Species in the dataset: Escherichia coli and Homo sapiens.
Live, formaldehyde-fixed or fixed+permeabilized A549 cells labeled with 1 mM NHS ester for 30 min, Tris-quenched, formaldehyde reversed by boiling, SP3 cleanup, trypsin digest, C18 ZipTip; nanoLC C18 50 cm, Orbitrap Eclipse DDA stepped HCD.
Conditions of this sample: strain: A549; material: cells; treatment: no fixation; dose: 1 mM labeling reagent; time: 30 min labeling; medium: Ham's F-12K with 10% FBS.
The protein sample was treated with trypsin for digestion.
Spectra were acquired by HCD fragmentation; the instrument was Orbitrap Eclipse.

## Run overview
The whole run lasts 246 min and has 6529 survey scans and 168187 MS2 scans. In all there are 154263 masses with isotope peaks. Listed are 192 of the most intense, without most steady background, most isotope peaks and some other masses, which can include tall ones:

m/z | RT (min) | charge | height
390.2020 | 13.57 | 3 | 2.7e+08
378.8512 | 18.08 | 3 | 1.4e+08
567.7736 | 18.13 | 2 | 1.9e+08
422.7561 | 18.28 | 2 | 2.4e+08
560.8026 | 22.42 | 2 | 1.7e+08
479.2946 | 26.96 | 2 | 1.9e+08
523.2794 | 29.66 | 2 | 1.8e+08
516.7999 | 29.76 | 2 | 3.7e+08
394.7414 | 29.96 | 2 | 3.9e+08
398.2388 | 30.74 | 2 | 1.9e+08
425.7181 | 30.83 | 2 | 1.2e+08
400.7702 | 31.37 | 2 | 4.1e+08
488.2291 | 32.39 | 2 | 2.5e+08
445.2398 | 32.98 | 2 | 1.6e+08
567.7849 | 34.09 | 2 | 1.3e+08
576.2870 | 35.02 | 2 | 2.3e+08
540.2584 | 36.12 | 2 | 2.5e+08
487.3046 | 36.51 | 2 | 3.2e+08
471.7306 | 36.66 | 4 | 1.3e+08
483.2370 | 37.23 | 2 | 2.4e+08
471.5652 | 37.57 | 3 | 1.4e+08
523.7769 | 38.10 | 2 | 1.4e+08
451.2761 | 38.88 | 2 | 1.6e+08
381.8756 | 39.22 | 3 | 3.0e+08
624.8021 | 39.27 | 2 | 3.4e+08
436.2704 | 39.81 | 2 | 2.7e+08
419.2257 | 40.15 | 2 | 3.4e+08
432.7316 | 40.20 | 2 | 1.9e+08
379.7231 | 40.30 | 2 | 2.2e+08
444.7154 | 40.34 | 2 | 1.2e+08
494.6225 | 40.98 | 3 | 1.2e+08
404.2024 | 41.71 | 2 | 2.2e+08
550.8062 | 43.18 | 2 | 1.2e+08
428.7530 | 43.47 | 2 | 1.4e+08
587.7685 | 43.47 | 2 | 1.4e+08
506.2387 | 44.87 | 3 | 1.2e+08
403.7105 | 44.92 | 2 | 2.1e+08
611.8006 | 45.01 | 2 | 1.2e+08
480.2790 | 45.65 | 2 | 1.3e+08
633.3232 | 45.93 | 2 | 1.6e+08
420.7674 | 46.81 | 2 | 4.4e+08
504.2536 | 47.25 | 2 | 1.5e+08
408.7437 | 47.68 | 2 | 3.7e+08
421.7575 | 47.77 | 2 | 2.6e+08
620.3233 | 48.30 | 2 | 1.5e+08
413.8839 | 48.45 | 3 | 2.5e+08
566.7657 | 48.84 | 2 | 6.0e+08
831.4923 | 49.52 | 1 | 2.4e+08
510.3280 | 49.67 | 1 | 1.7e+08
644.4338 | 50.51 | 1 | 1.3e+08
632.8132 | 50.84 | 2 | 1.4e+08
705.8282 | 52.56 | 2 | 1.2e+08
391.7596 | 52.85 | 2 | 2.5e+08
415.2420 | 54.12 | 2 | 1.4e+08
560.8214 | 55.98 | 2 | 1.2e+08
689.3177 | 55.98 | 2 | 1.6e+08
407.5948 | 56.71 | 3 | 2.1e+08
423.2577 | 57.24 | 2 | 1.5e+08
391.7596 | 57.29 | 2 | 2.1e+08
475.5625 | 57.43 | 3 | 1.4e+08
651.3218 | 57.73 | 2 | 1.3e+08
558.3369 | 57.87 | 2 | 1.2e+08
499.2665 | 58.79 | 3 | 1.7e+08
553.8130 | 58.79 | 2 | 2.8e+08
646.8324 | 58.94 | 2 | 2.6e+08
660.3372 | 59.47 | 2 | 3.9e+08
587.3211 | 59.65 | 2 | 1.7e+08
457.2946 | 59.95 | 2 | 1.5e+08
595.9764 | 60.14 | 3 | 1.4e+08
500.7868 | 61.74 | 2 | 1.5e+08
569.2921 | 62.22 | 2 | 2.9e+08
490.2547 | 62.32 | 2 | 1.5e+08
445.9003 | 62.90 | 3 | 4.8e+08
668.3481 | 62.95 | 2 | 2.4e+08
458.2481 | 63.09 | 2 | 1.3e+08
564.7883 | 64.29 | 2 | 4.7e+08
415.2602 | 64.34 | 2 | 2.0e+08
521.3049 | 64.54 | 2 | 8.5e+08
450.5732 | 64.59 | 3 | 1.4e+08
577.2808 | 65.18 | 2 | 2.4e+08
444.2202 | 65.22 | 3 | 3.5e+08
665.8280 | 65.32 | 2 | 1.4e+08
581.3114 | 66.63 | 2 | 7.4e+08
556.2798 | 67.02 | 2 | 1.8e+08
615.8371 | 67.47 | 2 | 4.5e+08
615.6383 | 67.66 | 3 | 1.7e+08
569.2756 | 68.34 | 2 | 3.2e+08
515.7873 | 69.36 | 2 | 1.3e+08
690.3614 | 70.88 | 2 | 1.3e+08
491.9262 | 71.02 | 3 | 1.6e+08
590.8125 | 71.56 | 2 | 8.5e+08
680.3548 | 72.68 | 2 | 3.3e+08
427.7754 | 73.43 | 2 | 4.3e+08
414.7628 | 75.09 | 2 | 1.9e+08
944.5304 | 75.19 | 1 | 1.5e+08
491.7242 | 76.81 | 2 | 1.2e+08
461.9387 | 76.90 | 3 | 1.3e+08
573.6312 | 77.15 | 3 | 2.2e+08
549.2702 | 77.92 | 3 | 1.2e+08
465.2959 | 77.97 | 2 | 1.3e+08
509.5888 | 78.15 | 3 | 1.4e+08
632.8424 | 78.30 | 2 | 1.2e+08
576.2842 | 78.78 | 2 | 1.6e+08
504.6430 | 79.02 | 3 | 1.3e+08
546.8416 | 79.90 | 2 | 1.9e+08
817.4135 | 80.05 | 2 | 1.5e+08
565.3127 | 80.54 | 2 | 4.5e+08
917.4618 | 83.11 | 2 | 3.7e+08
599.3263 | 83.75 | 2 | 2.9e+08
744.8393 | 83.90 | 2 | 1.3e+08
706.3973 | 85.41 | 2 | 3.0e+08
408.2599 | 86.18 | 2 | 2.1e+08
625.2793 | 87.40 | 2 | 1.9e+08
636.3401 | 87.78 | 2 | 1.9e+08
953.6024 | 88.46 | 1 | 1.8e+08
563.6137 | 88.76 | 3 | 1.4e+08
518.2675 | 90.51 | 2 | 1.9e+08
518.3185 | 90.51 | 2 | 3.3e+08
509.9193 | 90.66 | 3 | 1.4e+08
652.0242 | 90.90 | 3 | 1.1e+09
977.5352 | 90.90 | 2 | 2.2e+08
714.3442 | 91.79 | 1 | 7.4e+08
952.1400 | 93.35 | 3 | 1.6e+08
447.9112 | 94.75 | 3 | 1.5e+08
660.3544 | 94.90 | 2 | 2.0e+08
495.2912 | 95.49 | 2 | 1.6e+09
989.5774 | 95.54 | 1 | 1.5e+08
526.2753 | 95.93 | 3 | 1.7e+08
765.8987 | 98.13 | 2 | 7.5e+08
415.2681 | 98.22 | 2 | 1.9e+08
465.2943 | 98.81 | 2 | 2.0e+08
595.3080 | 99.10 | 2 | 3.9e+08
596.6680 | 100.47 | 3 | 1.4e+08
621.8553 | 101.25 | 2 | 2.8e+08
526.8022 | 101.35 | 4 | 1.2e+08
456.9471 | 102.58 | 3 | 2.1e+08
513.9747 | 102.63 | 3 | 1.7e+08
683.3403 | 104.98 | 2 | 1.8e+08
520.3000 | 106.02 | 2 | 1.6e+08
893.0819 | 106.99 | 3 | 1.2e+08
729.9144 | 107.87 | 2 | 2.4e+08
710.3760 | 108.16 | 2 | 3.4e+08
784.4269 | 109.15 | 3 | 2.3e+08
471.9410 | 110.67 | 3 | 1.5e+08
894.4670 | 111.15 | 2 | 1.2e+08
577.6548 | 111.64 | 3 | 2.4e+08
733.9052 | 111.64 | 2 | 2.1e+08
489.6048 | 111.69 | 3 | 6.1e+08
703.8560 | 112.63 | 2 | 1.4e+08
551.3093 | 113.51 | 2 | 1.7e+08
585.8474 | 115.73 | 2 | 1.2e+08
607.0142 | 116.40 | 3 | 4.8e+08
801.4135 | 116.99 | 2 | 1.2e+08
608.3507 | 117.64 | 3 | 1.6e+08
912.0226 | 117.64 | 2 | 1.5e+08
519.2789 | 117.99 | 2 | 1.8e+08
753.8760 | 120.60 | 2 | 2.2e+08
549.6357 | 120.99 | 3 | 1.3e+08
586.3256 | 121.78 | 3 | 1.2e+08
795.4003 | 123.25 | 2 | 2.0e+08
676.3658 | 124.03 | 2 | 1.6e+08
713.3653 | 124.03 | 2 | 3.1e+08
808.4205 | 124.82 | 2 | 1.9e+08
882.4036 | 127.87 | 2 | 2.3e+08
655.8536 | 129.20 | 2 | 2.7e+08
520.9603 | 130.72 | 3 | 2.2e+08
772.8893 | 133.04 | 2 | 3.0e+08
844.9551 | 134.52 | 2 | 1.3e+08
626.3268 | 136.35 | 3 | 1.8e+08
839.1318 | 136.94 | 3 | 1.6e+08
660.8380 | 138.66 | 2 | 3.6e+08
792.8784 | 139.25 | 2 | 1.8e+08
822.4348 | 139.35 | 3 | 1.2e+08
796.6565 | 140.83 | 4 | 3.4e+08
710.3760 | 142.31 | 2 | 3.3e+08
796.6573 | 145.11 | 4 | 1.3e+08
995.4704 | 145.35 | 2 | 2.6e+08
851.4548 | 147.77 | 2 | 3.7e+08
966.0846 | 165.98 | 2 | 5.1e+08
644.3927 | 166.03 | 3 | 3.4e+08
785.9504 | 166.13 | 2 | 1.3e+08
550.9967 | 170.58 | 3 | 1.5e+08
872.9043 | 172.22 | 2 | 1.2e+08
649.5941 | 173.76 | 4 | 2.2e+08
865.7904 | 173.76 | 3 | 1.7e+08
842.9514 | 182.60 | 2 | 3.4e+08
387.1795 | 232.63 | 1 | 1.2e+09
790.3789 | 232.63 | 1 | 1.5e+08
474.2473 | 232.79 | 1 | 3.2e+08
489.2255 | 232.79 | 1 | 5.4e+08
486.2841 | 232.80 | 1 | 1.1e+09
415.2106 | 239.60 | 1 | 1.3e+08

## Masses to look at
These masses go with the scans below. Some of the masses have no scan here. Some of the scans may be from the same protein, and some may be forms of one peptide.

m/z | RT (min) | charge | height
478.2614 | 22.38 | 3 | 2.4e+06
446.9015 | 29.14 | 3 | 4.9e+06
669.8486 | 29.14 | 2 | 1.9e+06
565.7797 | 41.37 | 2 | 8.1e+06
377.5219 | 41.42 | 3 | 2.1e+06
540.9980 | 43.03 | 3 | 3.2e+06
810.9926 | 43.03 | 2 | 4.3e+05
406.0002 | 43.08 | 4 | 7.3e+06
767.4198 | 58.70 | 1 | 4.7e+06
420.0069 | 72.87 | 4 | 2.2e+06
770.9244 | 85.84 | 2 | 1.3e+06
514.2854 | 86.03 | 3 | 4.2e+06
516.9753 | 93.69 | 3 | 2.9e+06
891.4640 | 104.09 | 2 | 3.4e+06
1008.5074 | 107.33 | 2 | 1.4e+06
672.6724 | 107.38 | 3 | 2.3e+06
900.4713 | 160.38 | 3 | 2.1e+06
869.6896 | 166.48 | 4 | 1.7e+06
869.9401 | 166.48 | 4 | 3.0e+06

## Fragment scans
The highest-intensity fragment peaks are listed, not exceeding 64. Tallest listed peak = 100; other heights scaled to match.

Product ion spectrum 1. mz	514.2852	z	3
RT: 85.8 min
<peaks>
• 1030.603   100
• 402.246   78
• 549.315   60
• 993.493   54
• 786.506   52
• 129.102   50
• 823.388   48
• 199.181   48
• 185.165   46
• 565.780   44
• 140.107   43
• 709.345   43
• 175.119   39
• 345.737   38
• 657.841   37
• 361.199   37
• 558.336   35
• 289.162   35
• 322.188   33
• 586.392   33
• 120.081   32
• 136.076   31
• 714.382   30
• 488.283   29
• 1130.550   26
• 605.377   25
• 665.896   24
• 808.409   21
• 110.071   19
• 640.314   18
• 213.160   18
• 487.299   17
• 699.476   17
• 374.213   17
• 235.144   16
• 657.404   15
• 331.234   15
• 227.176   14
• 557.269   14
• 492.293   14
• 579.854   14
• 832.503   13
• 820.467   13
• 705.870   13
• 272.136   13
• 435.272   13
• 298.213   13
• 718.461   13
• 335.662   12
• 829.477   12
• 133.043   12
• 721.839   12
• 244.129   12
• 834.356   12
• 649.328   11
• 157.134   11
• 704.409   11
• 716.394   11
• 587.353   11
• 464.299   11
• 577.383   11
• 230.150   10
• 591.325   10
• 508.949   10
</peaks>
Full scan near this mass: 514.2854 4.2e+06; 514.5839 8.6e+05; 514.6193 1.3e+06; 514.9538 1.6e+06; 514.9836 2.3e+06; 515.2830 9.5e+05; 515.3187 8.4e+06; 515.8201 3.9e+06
Best match: ILK(prop)HGINC(cam)FINR [0.90]
Identified fragments: 175.119 y1+ +R | 289.162 y2+ +N | 402.246 y3+ +I | 549.315 y4+ +F | 709.345 y5+ +C(cam) | 823.388 y6+ +N | 993.493 y8+ +GI | 1130.550 y9+ +H | 565.780 y9++ | 657.841 y10++ +K(prop) | 714.382 y11++ +L | 227.176 b2+ +IL | 605.377 b5+ +K(prop)HG | 718.461 b6+ +I | 832.503 b7+ +N | 272.136 y2-NH3+ | 557.269 y9-NH3++ | 649.328 y10-NH3++ | 705.870 y11-NH3++ | 199.181 a2+ | 577.383 a5+ | 298.213 LK(prop) internal | 322.188 K(prop)H internal | 435.272 LK(prop)H internal | 492.293 LK(prop)HG internal | 110.071 immonium H | 120.081 immonium F | 133.043 immonium C(cam)

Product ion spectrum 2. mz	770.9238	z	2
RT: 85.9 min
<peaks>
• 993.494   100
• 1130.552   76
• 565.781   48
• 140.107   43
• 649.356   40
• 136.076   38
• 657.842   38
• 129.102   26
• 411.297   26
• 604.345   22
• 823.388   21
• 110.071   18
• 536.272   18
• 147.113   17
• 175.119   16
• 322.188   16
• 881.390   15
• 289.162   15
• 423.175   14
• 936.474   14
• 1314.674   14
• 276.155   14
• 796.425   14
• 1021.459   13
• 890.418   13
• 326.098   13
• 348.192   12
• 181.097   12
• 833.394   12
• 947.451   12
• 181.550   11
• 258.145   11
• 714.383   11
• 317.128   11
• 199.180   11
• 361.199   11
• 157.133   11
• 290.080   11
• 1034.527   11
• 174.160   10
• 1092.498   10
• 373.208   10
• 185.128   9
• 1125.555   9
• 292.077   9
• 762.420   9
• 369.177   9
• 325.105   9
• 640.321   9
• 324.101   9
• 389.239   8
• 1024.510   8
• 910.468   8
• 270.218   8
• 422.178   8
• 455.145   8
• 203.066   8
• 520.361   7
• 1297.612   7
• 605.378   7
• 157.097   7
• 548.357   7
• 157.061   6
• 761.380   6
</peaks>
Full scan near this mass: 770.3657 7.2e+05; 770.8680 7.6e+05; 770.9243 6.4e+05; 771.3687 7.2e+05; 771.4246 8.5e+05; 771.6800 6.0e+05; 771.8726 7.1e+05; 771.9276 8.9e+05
The same neutral mass as scan 1, in a different charge state and at about the same time. Recurring here: that scan's y1+, y2+, y6+, y8+, y9+, y9++, y10++ and y11++.
Best match: ILK(prop)HGINC(cam)FINR [0.90]
Identified fragments: 175.119 y1+ +R | 289.162 y2+ +N | 823.388 y6+ | 936.474 y7+ +I | 993.494 y8+ +G | 1130.552 y9+ +H | 565.781 y9++ | 1314.674 y10+ +K(prop) | 657.842 y10++ | 714.383 y11++ +L | 411.297 b3+ +ILK(prop) | 548.357 b4+ +H | 605.378 b5+ +G | 199.180 a2+ | 520.361 a4+ | 322.188 K(prop)H internal | 110.071 immonium H

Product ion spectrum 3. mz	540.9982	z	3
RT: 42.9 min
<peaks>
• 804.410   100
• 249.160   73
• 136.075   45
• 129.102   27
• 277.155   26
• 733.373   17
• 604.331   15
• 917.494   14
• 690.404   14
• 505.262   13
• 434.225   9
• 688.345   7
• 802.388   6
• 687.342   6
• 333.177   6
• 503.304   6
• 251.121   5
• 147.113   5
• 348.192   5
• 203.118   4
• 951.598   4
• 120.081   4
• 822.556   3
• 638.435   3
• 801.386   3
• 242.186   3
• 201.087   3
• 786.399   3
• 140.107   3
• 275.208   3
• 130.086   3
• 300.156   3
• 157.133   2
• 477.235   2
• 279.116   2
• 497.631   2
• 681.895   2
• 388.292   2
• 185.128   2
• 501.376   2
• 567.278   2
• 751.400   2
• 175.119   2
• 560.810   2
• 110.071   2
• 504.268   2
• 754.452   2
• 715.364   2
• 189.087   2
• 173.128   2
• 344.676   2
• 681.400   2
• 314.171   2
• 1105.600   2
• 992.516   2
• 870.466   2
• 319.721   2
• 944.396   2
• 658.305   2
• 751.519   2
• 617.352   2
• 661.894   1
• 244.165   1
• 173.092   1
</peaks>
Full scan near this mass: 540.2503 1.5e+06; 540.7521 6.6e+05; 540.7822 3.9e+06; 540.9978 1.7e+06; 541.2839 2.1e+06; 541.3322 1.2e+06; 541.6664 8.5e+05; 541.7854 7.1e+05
Best match: LKGSGNLEAIHIIKK [0.90]
Identified fragments: 147.113 y1+ +K | 275.208 y2+ +K | 388.292 y3+ +I | 501.376 y4+ +I | 638.435 y5+ +H | 319.721 y5++ | 751.519 y6+ +I | 822.556 y7+ +A | 951.598 y8+ +E | 661.894 y12++ | 690.404 y13++ +G | 754.452 y14++ +K | 503.304 y14+++ | 242.186 b2+ +LK | 870.466 b9+ | 560.810 b11++ +IH | 617.352 b12++ +I | 129.102 y1-H2O+ | 130.086 y1-NH3+ | 681.400 y13-H2O++ | 681.895 y13-NH3++ | 110.071 immonium H
Apparently also in the isolation window: YLAEVATGEK, charge 2, m/z 540.78; its peaks: 277.155 b2+ | 333.177 y3+ | 348.192 b3+ | 434.225 y4+ | 477.235 b4+ | 505.262 y5+ | 604.331 y6+ | 733.373 y7+ | 804.410 y8+ | 917.494 y9+

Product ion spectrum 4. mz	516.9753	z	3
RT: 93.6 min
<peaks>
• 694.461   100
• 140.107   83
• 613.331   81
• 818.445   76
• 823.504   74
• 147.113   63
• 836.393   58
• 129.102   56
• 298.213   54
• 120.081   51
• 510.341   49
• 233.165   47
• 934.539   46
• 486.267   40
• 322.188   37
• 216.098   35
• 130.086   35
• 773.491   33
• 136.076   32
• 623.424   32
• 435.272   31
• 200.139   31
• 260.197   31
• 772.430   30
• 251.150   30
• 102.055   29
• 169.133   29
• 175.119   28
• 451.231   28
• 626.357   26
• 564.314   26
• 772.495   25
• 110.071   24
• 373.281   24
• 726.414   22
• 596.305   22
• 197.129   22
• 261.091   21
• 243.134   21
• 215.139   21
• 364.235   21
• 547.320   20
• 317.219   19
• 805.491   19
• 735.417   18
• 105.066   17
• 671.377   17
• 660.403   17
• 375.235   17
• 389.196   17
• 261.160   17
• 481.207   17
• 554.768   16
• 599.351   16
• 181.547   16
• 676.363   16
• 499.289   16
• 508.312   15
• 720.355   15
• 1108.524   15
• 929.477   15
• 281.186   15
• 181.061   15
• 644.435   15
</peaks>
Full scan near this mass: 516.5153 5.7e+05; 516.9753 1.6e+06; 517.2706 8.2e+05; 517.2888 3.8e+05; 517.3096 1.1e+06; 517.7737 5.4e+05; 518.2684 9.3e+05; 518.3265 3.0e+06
Best match: LK(prop)GSGNLEAIHIIK [0.25]; another sequence or form [0.75]
Identified fragments: 147.113 y1+ +K | 260.197 y2+ +I | 373.281 y3+ +I | 510.341 y4+ +H | 623.424 y5+ +I | 694.461 y6+ +A | 823.504 y7+ +E | 626.357 y12++ | 298.213 b2+ +LK(prop) | 499.289 b5+ +GSG | 613.331 b6+ +N | 726.414 b7+ +L | 129.102 y1-H2O+ | 130.086 y1-NH3+ | 805.491 y7-H2O+ | 281.186 b2-NH3+ | 596.305 b6-NH3+ | 322.188 AIH internal | 364.235 IHI internal | 435.272 AIHI internal | 451.231 EAIH internal | 102.055 immonium E | 110.071 immonium H

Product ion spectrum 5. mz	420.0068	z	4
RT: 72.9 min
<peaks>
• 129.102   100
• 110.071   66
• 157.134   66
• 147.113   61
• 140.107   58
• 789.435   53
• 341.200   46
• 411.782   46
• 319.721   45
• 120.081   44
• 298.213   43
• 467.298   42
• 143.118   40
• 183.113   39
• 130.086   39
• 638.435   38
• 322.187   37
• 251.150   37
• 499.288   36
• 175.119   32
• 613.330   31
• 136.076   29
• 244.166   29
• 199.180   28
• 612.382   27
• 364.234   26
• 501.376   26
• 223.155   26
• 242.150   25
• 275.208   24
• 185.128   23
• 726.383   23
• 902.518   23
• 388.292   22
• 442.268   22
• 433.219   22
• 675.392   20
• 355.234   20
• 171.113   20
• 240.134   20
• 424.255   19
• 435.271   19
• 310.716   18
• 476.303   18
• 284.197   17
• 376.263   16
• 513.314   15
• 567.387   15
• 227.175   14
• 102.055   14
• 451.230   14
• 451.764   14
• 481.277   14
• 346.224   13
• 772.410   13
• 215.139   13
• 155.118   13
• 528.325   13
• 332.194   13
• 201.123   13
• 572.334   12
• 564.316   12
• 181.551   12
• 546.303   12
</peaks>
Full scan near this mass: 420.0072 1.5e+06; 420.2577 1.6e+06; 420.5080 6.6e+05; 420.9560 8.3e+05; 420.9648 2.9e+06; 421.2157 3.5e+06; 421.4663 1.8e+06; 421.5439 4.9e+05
Against scan 3, the neutral mass is about 56.03 Da heavier. Shared peaks include that scan's y1+, y2+, y3+, y4+, y5+ and y5++. Shifted by that mass: that scan's b2+ to 298.213.
Best match: LK(prop)GSGNLEAIHIIKK [0.70]; another sequence or form [0.30]
Identified fragments: 147.113 y1+ +K | 275.208 y2+ +K | 388.292 y3+ +I | 501.376 y4+ +I | 638.435 y5+ +H | 319.721 y5++ | 376.263 y6++ +I | 411.782 y7++ +A | 476.303 y8++ +E | 298.213 b2+ +LK(prop) | 355.234 b3+ +G | 442.268 b4+ +S | 499.288 b5+ +G | 613.330 b6+ +N | 129.102 y1-H2O+ | 130.086 y1-NH3+ | 467.298 y8-H2O++ | 424.255 b4-H2O+ | 481.277 b5-H2O+ | 322.187 AIH internal | 364.234 IHI internal | 435.271 AIHI internal | 451.230 EAIH internal | 102.055 immonium E | 110.071 immonium H

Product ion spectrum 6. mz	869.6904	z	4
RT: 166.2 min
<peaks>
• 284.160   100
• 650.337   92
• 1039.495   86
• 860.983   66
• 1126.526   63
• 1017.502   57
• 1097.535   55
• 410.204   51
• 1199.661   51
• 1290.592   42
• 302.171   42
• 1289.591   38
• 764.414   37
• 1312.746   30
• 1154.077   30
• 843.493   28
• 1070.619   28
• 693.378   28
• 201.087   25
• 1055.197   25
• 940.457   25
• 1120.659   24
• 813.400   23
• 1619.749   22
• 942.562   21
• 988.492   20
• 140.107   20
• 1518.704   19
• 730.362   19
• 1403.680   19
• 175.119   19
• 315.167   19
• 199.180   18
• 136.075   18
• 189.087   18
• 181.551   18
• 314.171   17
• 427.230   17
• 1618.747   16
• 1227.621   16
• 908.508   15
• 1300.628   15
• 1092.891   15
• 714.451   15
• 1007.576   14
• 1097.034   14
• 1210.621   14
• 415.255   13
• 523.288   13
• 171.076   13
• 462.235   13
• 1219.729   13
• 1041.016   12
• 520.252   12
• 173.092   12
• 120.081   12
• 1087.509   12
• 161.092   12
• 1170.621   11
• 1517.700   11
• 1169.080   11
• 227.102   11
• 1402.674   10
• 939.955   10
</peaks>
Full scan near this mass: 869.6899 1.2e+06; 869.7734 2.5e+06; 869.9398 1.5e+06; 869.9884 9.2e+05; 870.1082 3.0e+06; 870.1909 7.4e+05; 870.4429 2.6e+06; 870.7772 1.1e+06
Best match: no confident match

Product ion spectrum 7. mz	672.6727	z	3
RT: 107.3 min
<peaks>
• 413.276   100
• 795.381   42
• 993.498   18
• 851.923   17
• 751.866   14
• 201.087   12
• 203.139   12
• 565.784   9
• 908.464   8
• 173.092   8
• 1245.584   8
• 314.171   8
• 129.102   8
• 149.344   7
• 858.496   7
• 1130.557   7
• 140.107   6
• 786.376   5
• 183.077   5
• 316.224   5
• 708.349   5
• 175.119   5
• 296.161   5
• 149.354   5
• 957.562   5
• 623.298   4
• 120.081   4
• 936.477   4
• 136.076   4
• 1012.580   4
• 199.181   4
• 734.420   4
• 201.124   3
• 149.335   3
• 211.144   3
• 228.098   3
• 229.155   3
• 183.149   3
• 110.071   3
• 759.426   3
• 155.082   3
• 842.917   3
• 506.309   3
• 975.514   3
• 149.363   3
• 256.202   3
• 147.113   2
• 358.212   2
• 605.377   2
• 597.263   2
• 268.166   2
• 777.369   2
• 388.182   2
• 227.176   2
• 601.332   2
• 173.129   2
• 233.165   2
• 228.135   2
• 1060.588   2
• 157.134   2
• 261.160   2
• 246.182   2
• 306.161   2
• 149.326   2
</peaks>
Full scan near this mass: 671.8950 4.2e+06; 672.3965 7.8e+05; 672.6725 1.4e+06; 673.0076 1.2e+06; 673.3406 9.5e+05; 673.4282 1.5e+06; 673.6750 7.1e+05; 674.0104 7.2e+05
Best match: EALLSSAVDHGSDEVK(prop)FR [0.85]; another sequence or form [0.15]
Identified fragments: 175.119 y1+ +R | 506.309 y3+ +K(prop)F | 605.377 y4+ +V | 734.420 y5+ +E | 936.477 y7+ +SD | 993.498 y8+ +G | 1130.557 y9+ +H | 565.784 y9++ | 1245.584 y10+ +D | 623.298 y10++ | 708.349 y12++ +AV | 751.866 y13++ +S | 795.381 y14++ +S | 851.923 y15++ +L | 908.464 y16++ +L | 201.087 b2+ +EA | 314.171 b3+ +L | 786.376 y14-H2O++ | 842.917 y15-H2O++ | 183.077 b2-H2O+ | 296.161 b3-H2O+ | 173.092 a2+ | 173.129 LS-CO internal | 199.181 LL-CO internal | 201.124 LS internal | 227.176 LL internal | 110.071 immonium H | 120.081 immonium F

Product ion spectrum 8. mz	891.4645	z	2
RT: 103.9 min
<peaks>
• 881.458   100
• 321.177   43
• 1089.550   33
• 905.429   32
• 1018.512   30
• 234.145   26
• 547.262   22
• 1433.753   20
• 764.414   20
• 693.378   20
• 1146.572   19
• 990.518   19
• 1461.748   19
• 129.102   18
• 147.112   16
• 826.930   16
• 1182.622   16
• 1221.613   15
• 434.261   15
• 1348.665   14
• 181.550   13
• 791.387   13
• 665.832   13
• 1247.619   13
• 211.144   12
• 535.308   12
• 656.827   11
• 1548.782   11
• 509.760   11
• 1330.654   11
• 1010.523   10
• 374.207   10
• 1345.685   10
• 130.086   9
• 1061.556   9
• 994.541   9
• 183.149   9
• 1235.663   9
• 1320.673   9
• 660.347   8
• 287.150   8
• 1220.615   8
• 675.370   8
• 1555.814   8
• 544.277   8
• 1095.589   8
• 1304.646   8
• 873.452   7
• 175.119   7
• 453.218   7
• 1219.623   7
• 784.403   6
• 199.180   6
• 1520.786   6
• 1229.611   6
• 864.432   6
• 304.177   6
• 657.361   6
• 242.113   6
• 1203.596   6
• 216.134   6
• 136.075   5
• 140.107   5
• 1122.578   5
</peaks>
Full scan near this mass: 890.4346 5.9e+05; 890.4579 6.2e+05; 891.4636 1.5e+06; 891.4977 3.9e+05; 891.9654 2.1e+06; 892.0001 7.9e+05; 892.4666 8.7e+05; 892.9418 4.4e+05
Best match: FRQDLMNIAGTTLSSK [0.99]
Identified fragments: 147.112 y1+ +K | 234.145 y2+ +S | 321.177 y3+ +S | 434.261 y4+ +L | 535.308 y5+ +T | 693.378 y7+ +GT | 764.414 y8+ +A | 1122.578 y11+ +MNI | 1235.663 y12+ +L | 304.177 b2+ +FR | 547.262 b4+ +QD | 660.347 b5+ +L | 791.387 b6+ +M | 905.429 b7+ +N | 1018.512 b8+ +I | 509.760 b8++ | 1089.550 b9+ +A | 1146.572 b10+ +G | 1247.619 b11+ +T | 1348.665 b12+ +T | 1461.748 b13+ +L | 1548.782 b14+ +S | 129.102 y1-H2O+ | 130.086 y1-NH3+ | 216.134 y2-H2O+ | 675.370 y7-H2O+ | 287.150 b2-NH3+ | 1229.611 b11-H2O+ | 1330.654 b12-H2O+ | 665.832 b12-H2O++ | 990.518 a8+ | 1061.556 a9+ | 1219.623 a11+ | 1320.673 a12+ | 1433.753 a13+ | 1520.786 a14+

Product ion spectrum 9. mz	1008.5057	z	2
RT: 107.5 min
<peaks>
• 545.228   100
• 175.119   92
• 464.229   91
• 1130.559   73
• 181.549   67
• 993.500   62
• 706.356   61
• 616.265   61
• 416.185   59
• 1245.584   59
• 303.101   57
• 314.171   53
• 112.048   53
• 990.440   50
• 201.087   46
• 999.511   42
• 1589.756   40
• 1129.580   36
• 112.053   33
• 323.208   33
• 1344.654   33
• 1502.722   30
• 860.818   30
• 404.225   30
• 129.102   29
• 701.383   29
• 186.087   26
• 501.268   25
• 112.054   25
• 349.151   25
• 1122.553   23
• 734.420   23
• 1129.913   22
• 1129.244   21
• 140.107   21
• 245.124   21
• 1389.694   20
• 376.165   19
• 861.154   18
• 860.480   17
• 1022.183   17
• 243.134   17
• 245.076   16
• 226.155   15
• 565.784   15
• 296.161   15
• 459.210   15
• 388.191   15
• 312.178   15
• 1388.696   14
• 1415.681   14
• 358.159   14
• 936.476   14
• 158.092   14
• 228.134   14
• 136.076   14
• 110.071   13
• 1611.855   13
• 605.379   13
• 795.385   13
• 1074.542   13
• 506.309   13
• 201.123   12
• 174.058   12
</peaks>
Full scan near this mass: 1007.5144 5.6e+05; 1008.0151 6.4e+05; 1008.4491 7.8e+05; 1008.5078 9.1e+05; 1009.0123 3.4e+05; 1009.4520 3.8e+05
The same neutral mass as scan 7, at another charge and at about the same time. The peaks in common include scan 7's y4+, y5+, y7+, y8+, y9+, y9++, y10+ and y14++.
Best match: EALLSSAVDHGSDEVK(prop)FR [0.85]; another sequence or form [0.15]
Identified fragments: 175.119 y1+ +R | 506.309 y3+ +K(prop)F | 605.379 y4+ +V | 734.420 y5+ +E | 936.476 y7+ +SD | 993.500 y8+ +G | 1130.559 y9+ +H | 565.784 y9++ | 1245.584 y10+ +D | 1344.654 y11+ +V | 1415.681 y12+ +A | 1502.722 y13+ +S | 1589.756 y14+ +S | 795.385 y14++ | 201.087 b2+ +EA | 314.171 b3+ +L | 158.092 y1-NH3+ | 296.161 b3-H2O+ | 110.071 immonium H

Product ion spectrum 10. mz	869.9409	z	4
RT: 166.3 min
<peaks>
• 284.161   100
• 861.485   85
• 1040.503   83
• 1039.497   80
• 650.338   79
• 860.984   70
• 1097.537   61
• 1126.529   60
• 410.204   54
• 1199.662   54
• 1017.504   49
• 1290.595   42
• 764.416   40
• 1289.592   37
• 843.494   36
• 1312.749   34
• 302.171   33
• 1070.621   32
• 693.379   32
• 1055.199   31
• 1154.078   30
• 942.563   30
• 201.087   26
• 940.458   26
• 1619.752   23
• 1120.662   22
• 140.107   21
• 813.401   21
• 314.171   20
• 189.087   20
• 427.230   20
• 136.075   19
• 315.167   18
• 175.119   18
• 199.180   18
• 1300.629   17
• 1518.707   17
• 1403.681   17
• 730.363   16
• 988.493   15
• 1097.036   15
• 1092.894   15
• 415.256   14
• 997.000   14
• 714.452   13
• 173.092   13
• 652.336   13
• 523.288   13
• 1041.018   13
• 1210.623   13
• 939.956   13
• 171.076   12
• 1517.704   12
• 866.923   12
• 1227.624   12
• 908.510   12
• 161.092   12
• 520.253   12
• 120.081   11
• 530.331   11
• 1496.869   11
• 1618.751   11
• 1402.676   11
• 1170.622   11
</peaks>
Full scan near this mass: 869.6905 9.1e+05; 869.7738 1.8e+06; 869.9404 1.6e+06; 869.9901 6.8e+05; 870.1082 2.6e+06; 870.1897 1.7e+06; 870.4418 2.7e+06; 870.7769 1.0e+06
Best match: EALLSSAVDHGSDEVK(cam)FRQDLMNIAGTTLSSK [0.20]; EALLSSAVDHGSDEVKFRQDLM(cam)NIAGTTLSSK [0.05]; another sequence or form [0.75]
Identified fragments (first sequence): 161.092 y3++ +SSK | 693.379 y7+ | 764.416 y8+ +A | 1227.624 y22++ | 988.493 y27+++ | 1017.504 y28+++ +S | 1055.199 y29+++ +L | 1092.894 y30+++ +L | 201.087 b2+ +EA | 314.171 b3+ +L | 1300.629 b23++ | 173.092 a2+ | 120.081 immonium F

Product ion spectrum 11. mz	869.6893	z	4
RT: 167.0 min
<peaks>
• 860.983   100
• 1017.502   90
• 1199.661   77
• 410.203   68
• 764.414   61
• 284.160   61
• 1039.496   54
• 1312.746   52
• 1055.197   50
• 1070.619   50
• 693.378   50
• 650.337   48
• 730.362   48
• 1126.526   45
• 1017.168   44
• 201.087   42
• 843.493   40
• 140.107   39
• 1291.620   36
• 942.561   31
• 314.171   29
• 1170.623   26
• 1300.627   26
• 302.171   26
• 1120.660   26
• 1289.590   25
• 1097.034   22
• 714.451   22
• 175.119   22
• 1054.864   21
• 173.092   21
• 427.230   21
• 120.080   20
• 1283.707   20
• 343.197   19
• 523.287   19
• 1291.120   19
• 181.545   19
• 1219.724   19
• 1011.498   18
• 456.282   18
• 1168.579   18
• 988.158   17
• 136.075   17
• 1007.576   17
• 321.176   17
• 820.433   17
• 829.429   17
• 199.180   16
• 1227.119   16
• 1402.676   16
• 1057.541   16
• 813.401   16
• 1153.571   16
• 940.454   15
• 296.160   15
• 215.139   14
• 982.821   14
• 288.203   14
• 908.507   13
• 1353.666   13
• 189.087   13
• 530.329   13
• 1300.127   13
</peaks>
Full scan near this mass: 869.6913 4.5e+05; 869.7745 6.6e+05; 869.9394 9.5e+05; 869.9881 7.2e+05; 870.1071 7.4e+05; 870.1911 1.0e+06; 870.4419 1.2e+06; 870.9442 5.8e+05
Best match: no peptide assigned

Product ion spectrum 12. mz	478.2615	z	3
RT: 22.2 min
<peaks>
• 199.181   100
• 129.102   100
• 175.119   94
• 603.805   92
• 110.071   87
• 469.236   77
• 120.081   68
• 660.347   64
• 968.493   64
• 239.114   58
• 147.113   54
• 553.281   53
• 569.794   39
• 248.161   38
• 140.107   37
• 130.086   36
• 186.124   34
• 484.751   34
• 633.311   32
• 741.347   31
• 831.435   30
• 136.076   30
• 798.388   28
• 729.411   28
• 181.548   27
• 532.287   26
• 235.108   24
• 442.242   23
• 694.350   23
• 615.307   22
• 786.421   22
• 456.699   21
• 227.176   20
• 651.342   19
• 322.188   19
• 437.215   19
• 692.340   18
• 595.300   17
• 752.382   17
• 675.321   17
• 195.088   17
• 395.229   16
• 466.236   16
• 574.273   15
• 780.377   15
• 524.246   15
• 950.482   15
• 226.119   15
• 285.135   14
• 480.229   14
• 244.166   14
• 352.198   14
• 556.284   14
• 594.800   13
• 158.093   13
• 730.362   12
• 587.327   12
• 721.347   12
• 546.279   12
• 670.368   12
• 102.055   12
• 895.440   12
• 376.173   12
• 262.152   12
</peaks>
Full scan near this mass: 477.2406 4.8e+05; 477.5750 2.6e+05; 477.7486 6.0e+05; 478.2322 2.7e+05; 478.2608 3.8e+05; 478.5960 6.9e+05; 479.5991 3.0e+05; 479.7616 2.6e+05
Best match: LLTHHK(prop)DHFTK [0.90]
Identified fragments: 147.113 y1+ +K | 248.161 y2+ +T | 395.229 y3+ +F | 532.287 y4+ +H | 831.435 y6+ +K(prop)D | 968.493 y7+ +H | 484.751 y7++ | 553.281 y8++ +H | 603.805 y9++ +T | 660.347 y10++ +L | 227.176 b2+ +LL | 129.102 y1-H2O+ | 130.086 y1-NH3+ | 950.482 y7-H2O+ | 594.800 y9-H2O++ | 651.342 y10-H2O++ | 442.242 b7-H2O++ | 199.181 a2+ | 239.114 TH internal | 285.135 HF internal | 322.188 HK(prop) internal | 352.198 LTH internal | 376.173 THH internal | 437.215 HK(prop)D internal | 574.273 HHK(prop)D internal | 110.071 immonium H | 120.081 immonium F | 595.300 y9-H2O++ isotope

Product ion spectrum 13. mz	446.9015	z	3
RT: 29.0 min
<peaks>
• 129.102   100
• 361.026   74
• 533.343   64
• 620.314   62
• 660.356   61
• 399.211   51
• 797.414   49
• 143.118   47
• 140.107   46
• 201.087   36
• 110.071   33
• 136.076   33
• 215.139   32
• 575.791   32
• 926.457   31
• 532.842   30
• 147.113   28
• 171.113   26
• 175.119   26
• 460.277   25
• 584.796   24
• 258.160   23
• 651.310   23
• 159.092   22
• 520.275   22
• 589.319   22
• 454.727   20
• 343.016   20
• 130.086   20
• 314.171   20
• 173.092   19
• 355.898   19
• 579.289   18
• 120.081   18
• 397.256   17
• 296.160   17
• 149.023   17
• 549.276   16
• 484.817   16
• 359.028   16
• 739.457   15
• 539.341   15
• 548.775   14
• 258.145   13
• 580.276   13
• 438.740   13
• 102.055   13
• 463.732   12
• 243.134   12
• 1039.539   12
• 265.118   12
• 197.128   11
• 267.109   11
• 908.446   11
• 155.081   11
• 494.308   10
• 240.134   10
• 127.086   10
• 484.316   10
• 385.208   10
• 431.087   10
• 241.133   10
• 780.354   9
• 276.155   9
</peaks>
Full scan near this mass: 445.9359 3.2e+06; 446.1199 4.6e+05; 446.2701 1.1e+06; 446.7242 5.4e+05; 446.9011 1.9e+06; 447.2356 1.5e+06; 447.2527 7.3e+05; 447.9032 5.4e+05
Best match: VAEIEHAEK(prop)EK [0.90]
Identified fragments: 147.113 y1+ +K | 276.155 y2+ +E | 460.277 y3+ +K(prop) | 589.319 y4+ +E | 660.356 y5+ +A | 797.414 y6+ +H | 399.211 y6++ | 926.457 y7+ +E | 463.732 y7++ | 1039.539 y8+ +I | 520.275 y8++ | 584.796 y9++ +E | 620.314 y10++ +A | 171.113 b2+ +VA | 129.102 y1-H2O+ | 130.086 y1-NH3+ | 258.145 y2-H2O+ | 908.446 y7-H2O+ | 454.727 y7-H2O++ | 575.791 y9-H2O++ | 143.118 a2+ | 296.160 AEI-H2O internal | 314.171 AEI internal | 385.208 AEK(prop) internal | 102.055 immonium E | 110.071 immonium H

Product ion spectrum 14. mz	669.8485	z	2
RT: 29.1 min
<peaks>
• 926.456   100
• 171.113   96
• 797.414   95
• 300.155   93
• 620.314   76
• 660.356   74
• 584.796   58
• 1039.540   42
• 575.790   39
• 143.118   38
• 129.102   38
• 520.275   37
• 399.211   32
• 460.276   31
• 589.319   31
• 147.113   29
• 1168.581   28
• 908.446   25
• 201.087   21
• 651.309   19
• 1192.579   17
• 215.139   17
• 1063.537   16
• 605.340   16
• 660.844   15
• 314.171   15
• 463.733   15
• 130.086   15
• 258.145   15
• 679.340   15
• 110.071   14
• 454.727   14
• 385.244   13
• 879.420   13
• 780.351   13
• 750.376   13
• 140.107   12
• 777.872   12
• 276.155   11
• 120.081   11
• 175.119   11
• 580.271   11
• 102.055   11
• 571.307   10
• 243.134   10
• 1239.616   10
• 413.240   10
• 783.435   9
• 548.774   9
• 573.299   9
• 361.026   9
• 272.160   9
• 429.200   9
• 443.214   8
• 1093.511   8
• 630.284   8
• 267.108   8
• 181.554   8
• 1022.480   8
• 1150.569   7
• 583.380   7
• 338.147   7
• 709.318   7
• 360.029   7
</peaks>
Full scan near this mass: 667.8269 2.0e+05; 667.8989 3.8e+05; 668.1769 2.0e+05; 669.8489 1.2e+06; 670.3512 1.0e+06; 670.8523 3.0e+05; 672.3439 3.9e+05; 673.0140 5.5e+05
The same neutral mass as scan 13, at another charge and at about the same time. Shared peaks include that scan's y6+, y6++, y7+, y7++, y8+, y8++, y9++ and y10++.
Best match: VAEIEHAEK(prop)EK [0.90]
Identified fragments: 147.113 y1+ +K | 276.155 y2+ +E | 460.276 y3+ +K(prop) | 589.319 y4+ +E | 660.356 y5+ +A | 797.414 y6+ +H | 399.211 y6++ | 926.456 y7+ +E | 463.733 y7++ | 1039.540 y8+ +I | 520.275 y8++ | 1168.581 y9+ +E | 584.796 y9++ | 1239.616 y10+ +A | 620.314 y10++ | 171.113 b2+ +VA | 300.155 b3+ +E | 413.240 b4+ +I | 679.340 b6+ +EH | 750.376 b7+ +A | 879.420 b8+ +E | 1063.537 b9+ +K(prop) | 1192.579 b10+ +E | 129.102 y1-H2O+ | 130.086 y1-NH3+ | 258.145 y2-H2O+ | 571.307 y4-H2O+ | 908.446 y7-H2O+ | 454.727 y7-H2O++ | 1150.569 y9-H2O+ | 575.790 y9-H2O++ | 143.118 a2+ | 272.160 a3+ | 385.244 a4+ | 660.844 precursor-H2O++ | 201.087 AE internal | 215.139 EI-CO internal | 243.134 EI internal | 267.108 EH internal | 314.171 EK(prop) internal | 338.147 EHA internal | 443.214 EK(prop)E internal | 102.055 immonium E | 110.071 immonium H

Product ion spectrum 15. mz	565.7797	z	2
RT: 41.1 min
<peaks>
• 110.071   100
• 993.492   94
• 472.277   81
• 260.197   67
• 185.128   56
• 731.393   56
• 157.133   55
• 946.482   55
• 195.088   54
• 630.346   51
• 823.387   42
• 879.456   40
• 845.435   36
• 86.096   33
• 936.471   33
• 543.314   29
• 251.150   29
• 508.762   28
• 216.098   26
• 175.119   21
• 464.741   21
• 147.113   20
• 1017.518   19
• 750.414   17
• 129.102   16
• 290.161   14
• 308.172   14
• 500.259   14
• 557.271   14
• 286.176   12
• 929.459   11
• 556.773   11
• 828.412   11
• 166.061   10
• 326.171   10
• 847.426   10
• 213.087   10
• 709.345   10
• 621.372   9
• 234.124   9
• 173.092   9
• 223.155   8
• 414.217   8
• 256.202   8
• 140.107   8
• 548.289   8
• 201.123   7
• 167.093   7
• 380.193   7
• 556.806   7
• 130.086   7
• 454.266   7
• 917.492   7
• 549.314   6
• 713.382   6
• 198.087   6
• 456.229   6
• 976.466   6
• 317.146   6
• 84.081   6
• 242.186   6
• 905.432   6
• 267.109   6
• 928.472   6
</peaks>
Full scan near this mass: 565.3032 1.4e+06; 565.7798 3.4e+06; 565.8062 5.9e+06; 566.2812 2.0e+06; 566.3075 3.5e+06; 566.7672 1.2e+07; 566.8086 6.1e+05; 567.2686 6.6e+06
Compared with scan 2, the neutral mass is about 410.29 Da lighter. Shared peaks include that scan's y1+, y6+, y7+ and y8+. Moved by the same mass: scan 2's b5+ to 195.088 (b2+ here).
Best match: HGINC(cam)FINR [0.99]
Identified fragments: 175.119 y1+ +R | 549.314 y4+ +FIN | 709.345 y5+ +C(cam) | 823.387 y6+ +N | 936.471 y7+ +I | 993.492 y8+ +G | 195.088 b2+ +HG | 308.172 b3+ +I | 976.466 y8-NH3+ | 290.161 b3-H2O+ | 167.093 a2+ | 556.773 precursor-H2O++ | 557.271 precursor-NH3++ | 86.096 immonium L/I | 110.071 immonium H
Apparently also in the isolation window: LATNTSAPDLK, charge 2, m/z 565.81; its peaks: 147.113 y1+ | 185.128 b2+ | 260.197 y2+ | 286.176 b3+ | 472.277 y4+ | 543.314 y5+ | 630.346 y6+ | 731.393 y7+ | 845.435 y8+ | 946.482 y9+ | 1017.518 y10+

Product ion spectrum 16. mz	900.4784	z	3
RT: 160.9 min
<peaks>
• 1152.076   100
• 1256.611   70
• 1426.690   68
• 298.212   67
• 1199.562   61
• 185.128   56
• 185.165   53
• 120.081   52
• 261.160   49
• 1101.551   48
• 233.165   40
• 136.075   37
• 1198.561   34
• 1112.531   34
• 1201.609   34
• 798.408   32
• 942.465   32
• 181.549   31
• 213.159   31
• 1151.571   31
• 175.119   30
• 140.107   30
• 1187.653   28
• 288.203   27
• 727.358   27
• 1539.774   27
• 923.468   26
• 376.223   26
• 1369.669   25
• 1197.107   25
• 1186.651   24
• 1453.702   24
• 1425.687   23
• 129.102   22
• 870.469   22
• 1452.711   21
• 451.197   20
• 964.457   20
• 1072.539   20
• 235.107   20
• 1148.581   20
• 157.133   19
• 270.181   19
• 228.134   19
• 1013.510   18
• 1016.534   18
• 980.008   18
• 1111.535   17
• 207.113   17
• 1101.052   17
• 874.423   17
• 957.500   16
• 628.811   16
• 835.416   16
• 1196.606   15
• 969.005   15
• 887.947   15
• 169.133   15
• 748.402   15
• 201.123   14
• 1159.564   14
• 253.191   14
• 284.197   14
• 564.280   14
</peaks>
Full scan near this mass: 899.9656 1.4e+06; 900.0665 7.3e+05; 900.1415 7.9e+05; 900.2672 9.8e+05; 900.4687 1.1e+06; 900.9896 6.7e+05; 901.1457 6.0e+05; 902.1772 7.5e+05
Best match: LALVTGGEIASTFDHPELVK(prop)LGSC(cam)K with an M+1 precursor [0.40]; another sequence or form [0.60]
Identified fragments: 451.197 y4+ | 564.280 y5+ +L | 748.402 y6+ +K(prop) | 1186.651 y10+ | 1072.539 y19++ | 1101.052 y20++ +G | 1151.571 y21++ +T | 185.128 b2+ +LA | 298.212 b3+ +L | 129.102 y1-H2O+ | 835.416 y14-NH3++ | 157.133 a2+ | 284.197 ALV internal | 120.081 immonium F | 1101.551 y20++ isotope | 1152.076 y21++ isotope | 1187.653 y10+ isotope

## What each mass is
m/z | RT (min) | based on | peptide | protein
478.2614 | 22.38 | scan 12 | LLTHHK(prop)DHFTK | CCT2
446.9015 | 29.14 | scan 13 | VAEIEHAEK(prop)EK | CCT2
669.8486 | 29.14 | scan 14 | VAEIEHAEK(prop)EK | CCT2
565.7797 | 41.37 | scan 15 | HGINC(cam)FINR | CCT2
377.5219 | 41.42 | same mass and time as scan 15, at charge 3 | HGINC(cam)FINR | CCT2
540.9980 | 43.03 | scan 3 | LKGSGNLEAIHIIKK | CCT2
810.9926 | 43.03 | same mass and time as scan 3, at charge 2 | LKGSGNLEAIHIIKK | CCT2
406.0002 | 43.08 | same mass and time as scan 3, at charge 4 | LKGSGNLEAIHIIKK | CCT2
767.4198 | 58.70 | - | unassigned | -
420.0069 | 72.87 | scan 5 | LK(prop)GSGNLEAIHIIKK (uncertain) | CCT2, if the peptide is right
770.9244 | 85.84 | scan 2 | ILK(prop)HGINC(cam)FINR | CCT2
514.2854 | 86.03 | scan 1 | ILK(prop)HGINC(cam)FINR | CCT2
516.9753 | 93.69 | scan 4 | LK(prop)GSGNLEAIHIIK (only a guess) | CCT2, if the peptide is right
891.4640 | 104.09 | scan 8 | FRQDLMNIAGTTLSSK | CCT2
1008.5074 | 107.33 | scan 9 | EALLSSAVDHGSDEVK(prop)FR | CCT2
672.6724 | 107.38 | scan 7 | EALLSSAVDHGSDEVK(prop)FR | CCT2
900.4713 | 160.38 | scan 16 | LALVTGGEIASTFDHPELVK(prop)LGSC(cam)K with an M+1 precursor (only a guess) | CCT2, if the peptide is right
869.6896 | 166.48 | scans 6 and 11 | unassigned | -
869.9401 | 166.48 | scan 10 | EALLSSAVDHGSDEVK(cam)FRQDLMNIAGTTLSSK (only a guess) | CCT2, if the peptide is right

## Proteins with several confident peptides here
- Scans 1, 2, 3, 7, 8, 9, 12, 13, 14 and 15: 7 peptides of T-complex protein 1 subunit beta (CCT2, P78371). These scans cover residues 139-181, 190-204, 264-274 and 282-293 of its 535 residues. Scans 4, 5, 10 and 16 may belong here too.